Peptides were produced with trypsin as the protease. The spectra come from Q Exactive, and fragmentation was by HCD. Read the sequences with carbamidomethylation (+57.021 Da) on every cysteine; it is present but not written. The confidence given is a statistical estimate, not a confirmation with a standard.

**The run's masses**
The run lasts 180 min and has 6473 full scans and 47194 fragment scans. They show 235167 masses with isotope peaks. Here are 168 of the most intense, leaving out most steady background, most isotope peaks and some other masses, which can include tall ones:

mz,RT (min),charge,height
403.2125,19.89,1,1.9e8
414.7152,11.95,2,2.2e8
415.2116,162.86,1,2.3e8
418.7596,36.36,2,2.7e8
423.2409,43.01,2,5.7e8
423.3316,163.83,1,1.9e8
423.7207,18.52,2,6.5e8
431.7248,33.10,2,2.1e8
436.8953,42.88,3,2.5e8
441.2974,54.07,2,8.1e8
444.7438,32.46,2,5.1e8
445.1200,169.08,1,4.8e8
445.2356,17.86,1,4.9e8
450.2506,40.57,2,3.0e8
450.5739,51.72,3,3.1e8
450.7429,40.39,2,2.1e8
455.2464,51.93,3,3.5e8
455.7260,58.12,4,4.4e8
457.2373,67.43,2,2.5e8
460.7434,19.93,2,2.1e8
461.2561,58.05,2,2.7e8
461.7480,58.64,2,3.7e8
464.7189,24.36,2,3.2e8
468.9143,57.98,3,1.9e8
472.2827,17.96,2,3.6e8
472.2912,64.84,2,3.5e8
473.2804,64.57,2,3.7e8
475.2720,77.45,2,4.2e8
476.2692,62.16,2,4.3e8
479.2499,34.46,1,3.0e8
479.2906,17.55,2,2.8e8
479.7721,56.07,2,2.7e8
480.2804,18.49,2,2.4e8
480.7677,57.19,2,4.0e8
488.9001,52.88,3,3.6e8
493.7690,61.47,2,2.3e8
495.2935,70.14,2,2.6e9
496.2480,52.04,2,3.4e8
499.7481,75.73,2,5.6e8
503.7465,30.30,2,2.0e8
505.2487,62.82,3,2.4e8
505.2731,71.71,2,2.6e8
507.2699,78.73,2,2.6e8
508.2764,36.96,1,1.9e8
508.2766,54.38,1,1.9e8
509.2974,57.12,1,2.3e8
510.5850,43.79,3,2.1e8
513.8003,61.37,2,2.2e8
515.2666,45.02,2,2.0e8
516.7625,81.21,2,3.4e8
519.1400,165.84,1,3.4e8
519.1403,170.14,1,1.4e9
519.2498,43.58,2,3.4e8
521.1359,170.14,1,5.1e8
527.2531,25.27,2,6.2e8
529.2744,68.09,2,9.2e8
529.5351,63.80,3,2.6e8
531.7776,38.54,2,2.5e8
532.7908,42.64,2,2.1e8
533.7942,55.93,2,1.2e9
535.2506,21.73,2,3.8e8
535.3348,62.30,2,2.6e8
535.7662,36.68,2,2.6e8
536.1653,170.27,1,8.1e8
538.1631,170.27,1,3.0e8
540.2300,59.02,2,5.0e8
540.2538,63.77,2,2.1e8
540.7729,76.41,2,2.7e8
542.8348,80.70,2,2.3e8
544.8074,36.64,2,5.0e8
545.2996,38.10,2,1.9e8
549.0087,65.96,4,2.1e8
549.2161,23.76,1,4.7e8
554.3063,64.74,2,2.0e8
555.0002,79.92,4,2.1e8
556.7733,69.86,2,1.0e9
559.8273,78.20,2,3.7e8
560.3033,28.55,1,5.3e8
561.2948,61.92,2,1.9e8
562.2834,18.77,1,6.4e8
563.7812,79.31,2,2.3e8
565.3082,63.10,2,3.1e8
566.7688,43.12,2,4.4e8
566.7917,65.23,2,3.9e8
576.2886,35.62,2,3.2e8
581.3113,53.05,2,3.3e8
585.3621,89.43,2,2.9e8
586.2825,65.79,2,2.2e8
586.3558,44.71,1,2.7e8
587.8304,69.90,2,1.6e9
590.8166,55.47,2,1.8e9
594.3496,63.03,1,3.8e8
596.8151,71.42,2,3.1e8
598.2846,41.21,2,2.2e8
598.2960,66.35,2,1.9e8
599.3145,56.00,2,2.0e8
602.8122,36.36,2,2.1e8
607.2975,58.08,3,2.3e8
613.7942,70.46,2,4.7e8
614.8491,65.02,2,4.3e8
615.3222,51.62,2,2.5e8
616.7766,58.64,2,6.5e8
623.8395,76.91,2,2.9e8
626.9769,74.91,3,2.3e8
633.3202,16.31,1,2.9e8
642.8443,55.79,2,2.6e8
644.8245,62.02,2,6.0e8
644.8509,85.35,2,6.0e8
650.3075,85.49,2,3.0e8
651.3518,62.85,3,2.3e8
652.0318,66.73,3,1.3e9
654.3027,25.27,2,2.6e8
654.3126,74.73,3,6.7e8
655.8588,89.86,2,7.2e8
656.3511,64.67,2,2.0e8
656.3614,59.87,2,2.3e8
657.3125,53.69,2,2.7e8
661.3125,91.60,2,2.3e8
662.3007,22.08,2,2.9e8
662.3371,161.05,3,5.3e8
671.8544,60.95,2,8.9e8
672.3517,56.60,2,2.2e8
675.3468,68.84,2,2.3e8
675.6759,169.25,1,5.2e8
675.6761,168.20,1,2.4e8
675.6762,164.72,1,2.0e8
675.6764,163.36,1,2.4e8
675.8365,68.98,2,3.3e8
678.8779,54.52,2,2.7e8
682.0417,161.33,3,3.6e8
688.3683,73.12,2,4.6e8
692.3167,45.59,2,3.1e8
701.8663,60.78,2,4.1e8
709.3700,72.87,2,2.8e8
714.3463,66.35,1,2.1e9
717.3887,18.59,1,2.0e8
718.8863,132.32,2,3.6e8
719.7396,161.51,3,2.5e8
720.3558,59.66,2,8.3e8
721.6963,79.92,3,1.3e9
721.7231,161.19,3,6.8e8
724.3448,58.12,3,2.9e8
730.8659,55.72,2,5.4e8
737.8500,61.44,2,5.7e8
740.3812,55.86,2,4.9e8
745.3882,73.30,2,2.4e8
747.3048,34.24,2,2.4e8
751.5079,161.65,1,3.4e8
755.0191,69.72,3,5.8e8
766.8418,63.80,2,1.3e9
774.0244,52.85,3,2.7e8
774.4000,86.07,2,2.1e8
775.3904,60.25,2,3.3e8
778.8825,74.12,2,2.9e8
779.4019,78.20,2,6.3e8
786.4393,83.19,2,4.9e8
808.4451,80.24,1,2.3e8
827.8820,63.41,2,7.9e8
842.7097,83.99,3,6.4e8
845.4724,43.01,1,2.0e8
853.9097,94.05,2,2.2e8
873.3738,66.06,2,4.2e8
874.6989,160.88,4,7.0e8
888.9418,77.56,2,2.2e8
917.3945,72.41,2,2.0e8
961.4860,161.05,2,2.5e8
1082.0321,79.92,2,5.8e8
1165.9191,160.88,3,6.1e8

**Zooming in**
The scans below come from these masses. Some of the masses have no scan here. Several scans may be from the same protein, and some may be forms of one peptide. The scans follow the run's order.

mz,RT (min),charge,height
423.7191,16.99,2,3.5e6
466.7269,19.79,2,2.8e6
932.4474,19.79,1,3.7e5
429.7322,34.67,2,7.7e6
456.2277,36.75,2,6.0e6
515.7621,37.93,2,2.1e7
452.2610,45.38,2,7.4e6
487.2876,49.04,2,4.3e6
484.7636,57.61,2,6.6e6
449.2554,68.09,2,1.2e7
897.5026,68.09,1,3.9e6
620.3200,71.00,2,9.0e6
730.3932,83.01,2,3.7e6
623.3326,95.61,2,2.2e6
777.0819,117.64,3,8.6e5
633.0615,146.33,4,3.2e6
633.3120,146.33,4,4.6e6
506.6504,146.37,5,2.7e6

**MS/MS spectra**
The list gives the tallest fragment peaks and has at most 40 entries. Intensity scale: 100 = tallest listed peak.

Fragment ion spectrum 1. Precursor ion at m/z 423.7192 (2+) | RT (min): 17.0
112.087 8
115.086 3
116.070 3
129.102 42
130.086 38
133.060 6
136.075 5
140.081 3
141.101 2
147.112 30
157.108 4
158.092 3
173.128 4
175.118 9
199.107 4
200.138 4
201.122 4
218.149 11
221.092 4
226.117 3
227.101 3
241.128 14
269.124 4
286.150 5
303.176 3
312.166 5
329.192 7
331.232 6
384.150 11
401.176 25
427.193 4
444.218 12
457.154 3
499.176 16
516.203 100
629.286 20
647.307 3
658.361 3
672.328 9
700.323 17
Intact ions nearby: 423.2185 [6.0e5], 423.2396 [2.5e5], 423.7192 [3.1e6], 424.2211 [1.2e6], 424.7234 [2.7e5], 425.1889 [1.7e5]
Best hit: REDDIAK (99%)
Assignments: {"y1 +K": 147.112, "y2 +A": 218.149, "y3 +I": 331.232, "b2 +RE": 286.150, "b3 +D": 401.176, "b4 +D": 516.203, "b5 +I": 629.286, "b6 +A": 700.323, "y1-18": 129.102, "y1-17": 130.086, "y2-18": 200.138, "y2-17": 201.122, "b2-17": 269.124, "b3-17": 384.150, "b4-17": 499.176, "a6": 672.328, "Imm-R-17": 112.087}

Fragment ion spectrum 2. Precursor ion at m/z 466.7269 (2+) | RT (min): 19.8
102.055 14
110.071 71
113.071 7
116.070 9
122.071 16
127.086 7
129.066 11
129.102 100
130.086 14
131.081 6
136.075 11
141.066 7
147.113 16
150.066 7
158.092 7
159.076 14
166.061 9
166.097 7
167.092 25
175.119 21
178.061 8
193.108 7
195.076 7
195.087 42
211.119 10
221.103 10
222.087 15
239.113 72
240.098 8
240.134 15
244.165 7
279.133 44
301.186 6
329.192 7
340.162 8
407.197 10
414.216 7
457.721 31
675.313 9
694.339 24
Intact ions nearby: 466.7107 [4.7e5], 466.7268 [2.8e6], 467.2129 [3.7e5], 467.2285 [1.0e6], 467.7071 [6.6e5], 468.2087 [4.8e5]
Best hit: THTGEKPY (85%)
Protein: C2H2-type domain-containing protein (Bm17813, A0A4E9FQ44)
Assignments: {"y2 +PY": 279.133, "y6": 694.339, "b2 +TH": 239.113, "b3 +T": 340.162, "y7-18^2+": 407.197, "b2-18": 221.103, "a2": 211.119, "precursor-18^2+": 457.721, "internal-TG-28": 131.081, "internal-TG-18": 141.066, "internal-TG": 159.076, "Imm-E": 102.055, "Imm-H": 110.071, "Imm-Y": 136.075}

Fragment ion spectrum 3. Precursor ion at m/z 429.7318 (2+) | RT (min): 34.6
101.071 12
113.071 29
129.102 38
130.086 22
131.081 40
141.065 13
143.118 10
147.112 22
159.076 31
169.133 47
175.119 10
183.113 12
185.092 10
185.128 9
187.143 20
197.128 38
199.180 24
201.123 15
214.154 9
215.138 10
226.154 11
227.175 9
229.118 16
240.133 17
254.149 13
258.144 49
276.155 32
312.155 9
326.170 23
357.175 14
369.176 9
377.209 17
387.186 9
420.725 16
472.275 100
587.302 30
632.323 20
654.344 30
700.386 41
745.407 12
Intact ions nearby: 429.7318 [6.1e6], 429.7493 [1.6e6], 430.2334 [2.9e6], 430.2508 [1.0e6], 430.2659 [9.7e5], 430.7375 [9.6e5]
Best hit: GTLDPVEK (90%)
Assignments: {"y1 +K": 147.112, "y2 +E": 276.155, "y4 +PV": 472.275, "y5 +D": 587.302, "y6 +L": 700.386, "b2 +GT": 159.076, "b4 +LD": 387.186, "y1-18": 129.102, "y1-17": 130.086, "y2-18": 258.144, "b2-18": 141.065, "b3-18": 254.149, "b4-18": 369.176, "a2": 131.081, "precursor-18^2+": 420.725, "internal-PV-28": 169.133, "internal-TL-28": 187.143, "internal-PV": 197.128, "internal-LD-28": 201.123, "internal-TL": 215.138, "internal-LD": 229.118, "internal-DPV": 312.155, "internal-LDP": 326.170}

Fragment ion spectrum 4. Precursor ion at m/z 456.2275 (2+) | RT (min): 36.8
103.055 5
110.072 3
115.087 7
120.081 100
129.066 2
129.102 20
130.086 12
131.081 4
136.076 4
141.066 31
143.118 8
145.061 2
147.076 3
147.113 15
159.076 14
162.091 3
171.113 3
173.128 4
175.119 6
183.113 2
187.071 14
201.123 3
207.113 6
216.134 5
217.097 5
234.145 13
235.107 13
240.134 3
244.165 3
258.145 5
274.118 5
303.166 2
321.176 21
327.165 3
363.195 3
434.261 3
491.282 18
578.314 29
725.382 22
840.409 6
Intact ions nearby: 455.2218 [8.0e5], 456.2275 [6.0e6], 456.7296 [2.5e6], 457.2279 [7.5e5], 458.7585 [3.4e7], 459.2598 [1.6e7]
Best hit: ADFSGISSK (99%)
Assignments: {"y1 +K": 147.113, "y2 +S": 234.145, "y3 +S": 321.176, "y4 +I": 434.261, "y5 +G": 491.282, "y6 +S": 578.314, "y7 +F": 725.382, "y7^2+": 363.195, "y8 +D": 840.409, "b2 +AD": 187.071, "y1-18": 129.102, "y1-17": 130.086, "y2-18": 216.134, "y3-18": 303.166, "a2": 159.076, "internal-GI-28": 143.118, "internal-SG": 145.061, "internal-GI": 171.113, "internal-IS-28": 173.128, "internal-IS-18": 183.113, "internal-IS": 201.123, "internal-FS-28": 207.113, "internal-FS-18": 217.097, "internal-FS": 235.107, "internal-SGI-18": 240.134, "internal-SGI": 258.145, "Imm-F": 120.081}

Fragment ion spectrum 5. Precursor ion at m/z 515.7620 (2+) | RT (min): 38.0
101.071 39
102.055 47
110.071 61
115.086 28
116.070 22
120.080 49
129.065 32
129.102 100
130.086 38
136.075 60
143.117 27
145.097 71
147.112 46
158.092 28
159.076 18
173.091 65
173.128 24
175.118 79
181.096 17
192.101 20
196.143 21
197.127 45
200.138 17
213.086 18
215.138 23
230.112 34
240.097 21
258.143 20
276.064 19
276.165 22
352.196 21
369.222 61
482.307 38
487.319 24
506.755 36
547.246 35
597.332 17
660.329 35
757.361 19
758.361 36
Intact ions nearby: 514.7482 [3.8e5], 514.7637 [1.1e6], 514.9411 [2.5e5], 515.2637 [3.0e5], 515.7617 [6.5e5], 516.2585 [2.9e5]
Best hit: EQILGDEAR (65%)
Assignments: {"y1 +R": 175.118, "y5": 547.246, "y6 +L": 660.329, "y1-17": 158.092, "b2-18": 240.097, "a1": 102.055, "a2": 230.112, "precursor-18^2+": 506.755, "Imm-Q": 101.071}
Probably co-isolated: TAVCDIPPR (2+), giving b2 173.091, y3 369.222, y4 482.307, y5 597.332, y6 757.361

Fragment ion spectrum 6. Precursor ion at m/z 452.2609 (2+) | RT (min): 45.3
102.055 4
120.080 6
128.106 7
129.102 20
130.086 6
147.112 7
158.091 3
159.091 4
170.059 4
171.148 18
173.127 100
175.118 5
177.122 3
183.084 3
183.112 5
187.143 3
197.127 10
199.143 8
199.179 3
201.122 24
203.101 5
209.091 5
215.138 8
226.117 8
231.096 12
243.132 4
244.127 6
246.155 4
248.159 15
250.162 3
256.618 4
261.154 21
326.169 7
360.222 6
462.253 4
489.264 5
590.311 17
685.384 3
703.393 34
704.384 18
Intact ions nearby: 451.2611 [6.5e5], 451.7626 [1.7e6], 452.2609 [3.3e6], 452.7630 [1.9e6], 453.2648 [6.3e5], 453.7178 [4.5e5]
Best hit: SLLTEVNK (99%)
Assignments: {"y1 +K": 147.112, "y2 +N": 261.154, "y3 +V": 360.222, "y4 +E": 489.264, "y5 +T": 590.311, "y6 +L": 703.393, "b2 +SL": 201.122, "y1-18": 129.102, "y1-17": 130.086, "y2-17": 244.127, "y6-18": 685.384, "b2-18": 183.112, "a2": 173.127, "internal-LT-28": 187.143, "internal-LT-18": 197.127, "internal-TE-28": 203.101, "internal-LT": 215.138, "internal-TE": 231.096, "Imm-E": 102.055}

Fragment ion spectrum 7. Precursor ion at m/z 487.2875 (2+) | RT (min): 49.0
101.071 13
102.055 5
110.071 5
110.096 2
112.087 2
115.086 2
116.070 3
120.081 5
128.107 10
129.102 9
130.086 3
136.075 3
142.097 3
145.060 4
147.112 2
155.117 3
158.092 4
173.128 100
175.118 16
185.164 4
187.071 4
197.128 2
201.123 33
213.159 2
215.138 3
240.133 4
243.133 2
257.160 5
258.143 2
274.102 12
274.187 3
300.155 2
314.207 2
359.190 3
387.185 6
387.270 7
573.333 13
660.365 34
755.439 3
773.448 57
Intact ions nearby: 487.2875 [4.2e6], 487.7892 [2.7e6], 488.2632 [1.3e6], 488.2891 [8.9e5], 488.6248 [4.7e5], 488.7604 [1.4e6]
Best hit: TVISAAGNLK (90%)
Assignments: {"y1 +K": 147.112, "y6": 573.333, "y7 +S": 660.365, "y8 +I": 773.448, "b2 +TV": 201.123, "b3 +I": 314.207, "y1-18": 129.102, "y1-17": 130.086, "y8-18": 755.439, "a2": 173.128, "internal-VI-28": 185.164, "internal-VI": 213.159}

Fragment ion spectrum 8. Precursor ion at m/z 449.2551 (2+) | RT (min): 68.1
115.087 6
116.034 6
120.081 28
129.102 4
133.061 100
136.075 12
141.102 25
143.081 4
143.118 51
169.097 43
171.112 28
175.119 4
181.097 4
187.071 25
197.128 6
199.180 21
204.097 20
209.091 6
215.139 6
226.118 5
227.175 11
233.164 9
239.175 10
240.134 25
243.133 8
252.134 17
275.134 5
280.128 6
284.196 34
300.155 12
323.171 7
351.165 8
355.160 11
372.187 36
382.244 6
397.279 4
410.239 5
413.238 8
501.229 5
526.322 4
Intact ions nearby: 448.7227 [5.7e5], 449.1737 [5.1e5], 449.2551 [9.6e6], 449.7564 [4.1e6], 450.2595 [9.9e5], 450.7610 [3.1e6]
Best hit: GLLIEPAAN (99%)
Assignments: {"y1 +N": 133.061, "y2 +A": 204.097, "y3 +A": 275.134, "y4 +P": 372.187, "y5 +E": 501.229, "b2 +GL": 171.112, "b3 +L": 284.196, "b4 +I": 397.279, "b5 +E": 526.322, "y1-17": 116.034, "y2-17": 187.071, "y4-17": 355.160, "a2": 143.118, "internal-AA-28": 115.087, "internal-PA-28": 141.102, "internal-AA": 143.081, "internal-PA": 169.097, "internal-LL-28": 199.180, "internal-IE-28": 215.139, "internal-LL": 227.175, "internal-PAA": 240.134, "internal-IE": 243.133}

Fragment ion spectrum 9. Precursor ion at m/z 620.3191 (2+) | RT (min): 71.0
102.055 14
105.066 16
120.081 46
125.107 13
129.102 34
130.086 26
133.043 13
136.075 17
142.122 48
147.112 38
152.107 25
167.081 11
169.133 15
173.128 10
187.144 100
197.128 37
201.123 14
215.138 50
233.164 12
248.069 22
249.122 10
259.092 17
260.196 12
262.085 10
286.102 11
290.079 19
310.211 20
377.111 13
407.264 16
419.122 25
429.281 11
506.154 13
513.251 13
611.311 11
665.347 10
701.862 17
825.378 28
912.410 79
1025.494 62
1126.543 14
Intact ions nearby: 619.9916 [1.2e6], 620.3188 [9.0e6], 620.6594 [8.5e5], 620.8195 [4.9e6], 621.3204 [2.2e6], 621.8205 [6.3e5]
Best hit: LTLSCEEFIK (99%)
Assignments: {"y1 +K": 147.112, "y2 +I": 260.196, "y3 +F": 407.264, "y5 +EE": 665.347, "y6 +C": 825.378, "y7 +S": 912.410, "y8 +L": 1025.494, "y8^2+": 513.251, "y9 +T": 1126.543, "b2 +LT": 215.138, "y1-18": 129.102, "y1-17": 130.086, "b2-18": 197.128, "b3-18": 310.211, "a2": 187.144, "precursor-18^2+": 611.311, "internal-LS-28": 173.128, "internal-LS": 201.123, "internal-SC": 248.069, "internal-EE": 259.092, "internal-CE-28": 262.085, "internal-CE": 290.079, "internal-SCE": 377.111, "internal-CEE": 419.122, "internal-SCEE": 506.154, "Imm-E": 102.055, "Imm-F": 120.081, "Imm-C(cam)": 133.043}

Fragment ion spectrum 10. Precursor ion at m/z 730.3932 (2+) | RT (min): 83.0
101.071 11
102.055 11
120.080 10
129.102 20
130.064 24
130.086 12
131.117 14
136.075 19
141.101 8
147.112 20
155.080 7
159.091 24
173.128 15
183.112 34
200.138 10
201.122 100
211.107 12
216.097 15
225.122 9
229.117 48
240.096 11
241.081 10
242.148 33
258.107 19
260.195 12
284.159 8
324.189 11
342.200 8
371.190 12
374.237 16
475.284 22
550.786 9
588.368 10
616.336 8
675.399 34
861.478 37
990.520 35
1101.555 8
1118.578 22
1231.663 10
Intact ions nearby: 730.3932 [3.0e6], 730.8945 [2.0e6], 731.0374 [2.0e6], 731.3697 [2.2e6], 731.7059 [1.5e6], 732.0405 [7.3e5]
Best hit: EVIQEWSLTNIK (99%)
Assignments: {"y1 +K": 147.112, "y2 +I": 260.195, "y3 +N": 374.237, "y4 +T": 475.284, "y5 +L": 588.368, "y6 +S": 675.399, "y7 +W": 861.478, "y8 +E": 990.520, "y9 +Q": 1118.578, "y10 +I": 1231.663, "y10^2+": 616.336, "b2 +EV": 229.117, "b3 +I": 342.200, "y1-18": 129.102, "y1-17": 130.086, "y9-17": 1101.555, "y9-18^2+": 550.786, "b2-18": 211.107, "b3-18": 324.189, "a1": 102.055, "a2": 201.122, "internal-TN": 216.097, "internal-QE-18": 240.096, "internal-IQ": 242.148, "internal-QE": 258.107, "internal-IQE": 371.190, "Imm-Q": 101.071, "Imm-W": 159.091}

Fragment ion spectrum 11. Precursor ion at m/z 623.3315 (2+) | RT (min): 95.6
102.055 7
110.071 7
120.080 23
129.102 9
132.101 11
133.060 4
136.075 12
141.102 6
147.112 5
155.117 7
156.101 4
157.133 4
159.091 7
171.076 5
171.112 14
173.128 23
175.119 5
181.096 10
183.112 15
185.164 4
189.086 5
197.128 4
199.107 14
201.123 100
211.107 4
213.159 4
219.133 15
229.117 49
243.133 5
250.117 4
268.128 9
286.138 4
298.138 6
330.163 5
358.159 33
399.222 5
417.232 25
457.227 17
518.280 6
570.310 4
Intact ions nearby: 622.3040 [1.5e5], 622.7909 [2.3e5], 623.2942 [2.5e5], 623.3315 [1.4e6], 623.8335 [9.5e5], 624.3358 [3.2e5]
Best hit: DLEVIASTPTSL (99%)
Assignments: {"y1 +L": 132.101, "y2 +S": 219.133, "y4 +PT": 417.232, "y5 +T": 518.280, "b2 +DL": 229.117, "b3 +E": 358.159, "b4 +V": 457.227, "b5 +I": 570.310, "y4-18": 399.222, "b2-18": 211.107, "a2": 201.123, "a3": 330.163, "internal-ST-18": 171.076, "internal-TP-28": 171.112, "internal-TP-18": 181.096, "internal-VI-28": 185.164, "internal-ST": 189.086, "internal-TP": 199.107, "internal-VI": 213.159, "internal-LE": 243.133, "internal-STP-18": 268.128, "internal-STP": 286.138, "Imm-E": 102.055}

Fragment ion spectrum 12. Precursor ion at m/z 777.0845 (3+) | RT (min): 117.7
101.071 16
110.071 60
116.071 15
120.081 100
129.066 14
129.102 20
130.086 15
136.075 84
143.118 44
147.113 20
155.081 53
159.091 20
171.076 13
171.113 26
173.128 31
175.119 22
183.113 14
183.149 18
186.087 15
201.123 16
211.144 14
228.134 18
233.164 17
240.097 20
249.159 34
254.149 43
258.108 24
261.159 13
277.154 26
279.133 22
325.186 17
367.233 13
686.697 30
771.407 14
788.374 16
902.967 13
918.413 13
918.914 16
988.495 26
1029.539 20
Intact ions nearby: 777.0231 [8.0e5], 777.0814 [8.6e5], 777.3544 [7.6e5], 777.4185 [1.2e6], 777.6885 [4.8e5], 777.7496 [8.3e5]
Best hit: GLTPGVIYEGQLISIQQYGHR (75%)
Assignments: {"y1 +R": 175.119, "y6": 788.374, "y8 +SI": 988.495, "y15^2+": 902.967, "y18^2+ +PGV": 1029.539, "y18^3+": 686.697, "b2 +GL": 171.113, "b3-18": 254.149, "a2": 143.118, "precursor-17^3+": 771.407, "internal-PGVI": 367.233, "Imm-Q": 101.071, "Imm-H": 110.071, "Imm-Y": 136.075}

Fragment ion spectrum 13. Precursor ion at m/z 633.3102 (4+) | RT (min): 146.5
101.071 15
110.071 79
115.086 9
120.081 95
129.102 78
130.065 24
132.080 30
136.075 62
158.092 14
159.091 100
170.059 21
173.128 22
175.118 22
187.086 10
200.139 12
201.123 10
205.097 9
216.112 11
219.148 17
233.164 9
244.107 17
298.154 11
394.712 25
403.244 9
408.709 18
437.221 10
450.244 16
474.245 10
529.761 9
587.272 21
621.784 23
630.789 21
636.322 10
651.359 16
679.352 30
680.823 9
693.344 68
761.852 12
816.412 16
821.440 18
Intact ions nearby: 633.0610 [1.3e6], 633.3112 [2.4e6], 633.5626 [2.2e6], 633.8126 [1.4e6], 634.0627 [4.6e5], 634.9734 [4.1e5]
Best hit: FVRFEHGGQDSVYWKGWFGAR as its M+1 isotope (99%)
Assignments: {"y1 +R": 175.118, "y4 +FGA": 450.244, "y5 +W": 636.322, "y6 +G": 693.344, "y7 +K": 821.440, "b3 +FVR": 403.244, "b5 +FE": 679.352, "b6 +H": 816.412, "b6^2+": 408.709, "b7^2+ +G": 437.221, "b9^2+ +GQ": 529.761, "b10^2+ +D": 587.272, "b11^2+ +S": 630.789, "b13^2+ +VY": 761.852, "y1-17": 158.092, "b11-18^2+": 621.784, "a2": 219.148, "a5": 651.359, "internal-FG": 205.097, "internal-GW-28": 216.112, "internal-GW": 244.107, "Imm-Q": 101.071, "Imm-H": 110.071, "Imm-F": 120.081, "Imm-Y": 136.075, "Imm-W": 159.091}

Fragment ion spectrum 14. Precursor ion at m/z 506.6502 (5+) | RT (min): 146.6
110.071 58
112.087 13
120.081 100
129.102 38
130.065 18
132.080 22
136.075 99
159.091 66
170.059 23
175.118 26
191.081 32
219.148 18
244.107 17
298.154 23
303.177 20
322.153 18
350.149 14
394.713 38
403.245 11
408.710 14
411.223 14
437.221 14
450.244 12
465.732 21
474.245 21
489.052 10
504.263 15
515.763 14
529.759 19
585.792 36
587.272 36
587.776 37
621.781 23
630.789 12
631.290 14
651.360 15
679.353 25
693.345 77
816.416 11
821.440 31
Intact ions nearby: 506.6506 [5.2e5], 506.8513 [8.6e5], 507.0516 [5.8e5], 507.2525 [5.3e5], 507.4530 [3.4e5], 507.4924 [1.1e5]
Best hit: FVRFEHGGQDSVYWKGWFGAR (99%)
Assignments: {"y1 +R": 175.118, "y3 +GA": 303.177, "y4 +F": 450.244, "y6 +GW": 693.345, "y7 +K": 821.440, "y7^2+": 411.223, "y8^2+ +W": 504.263, "y9^2+ +Y": 585.792, "b3 +FVR": 403.245, "b5 +FE": 679.353, "b6 +H": 816.416, "b6^2+": 408.710, "b7^2+ +G": 437.221, "b8^2+ +G": 465.732, "b9^2+ +Q": 529.759, "b10^2+ +D": 587.272, "b11^2+ +S": 630.789, "b11-18^2+": 621.781, "a2": 219.148, "a5": 651.360, "internal-GW": 244.107, "internal-YW-28": 322.153, "internal-YW": 350.149, "Imm-H": 110.071, "Imm-R-17": 112.087, "Imm-F": 120.081, "Imm-Y": 136.075, "Imm-W": 159.091, "b10^2+ isotope": 587.776, "b11^2+ isotope": 631.290}

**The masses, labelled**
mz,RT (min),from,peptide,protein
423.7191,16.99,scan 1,REDDIAK,-
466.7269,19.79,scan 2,THTGEKPY,C2H2-type domain-containing protein (A0A4E9FQ44)
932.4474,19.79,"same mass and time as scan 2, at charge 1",THTGEKPY,C2H2-type domain-containing protein (A0A4E9FQ44)
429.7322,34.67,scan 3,GTLDPVEK,-
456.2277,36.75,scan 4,ADFSGISSK,-
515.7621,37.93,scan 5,EQILGDEAR (uncertain),-
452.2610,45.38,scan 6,SLLTEVNK,-
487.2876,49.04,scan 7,TVISAAGNLK,-
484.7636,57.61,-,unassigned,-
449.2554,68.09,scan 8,GLLIEPAAN,-
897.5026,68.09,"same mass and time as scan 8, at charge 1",GLLIEPAAN,-
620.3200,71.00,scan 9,LTLSCEEFIK,-
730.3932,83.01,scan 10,EVIQEWSLTNIK,-
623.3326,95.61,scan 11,DLEVIASTPTSL,-
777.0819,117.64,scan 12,GLTPGVIYEGQLISIQQYGHR (uncertain),-
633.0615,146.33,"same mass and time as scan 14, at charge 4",FVRFEHGGQDSVYWKGWFGAR,-
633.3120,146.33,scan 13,FVRFEHGGQDSVYWKGWFGAR as its M+1 isotope,-
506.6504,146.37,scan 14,FVRFEHGGQDSVYWKGWFGAR,-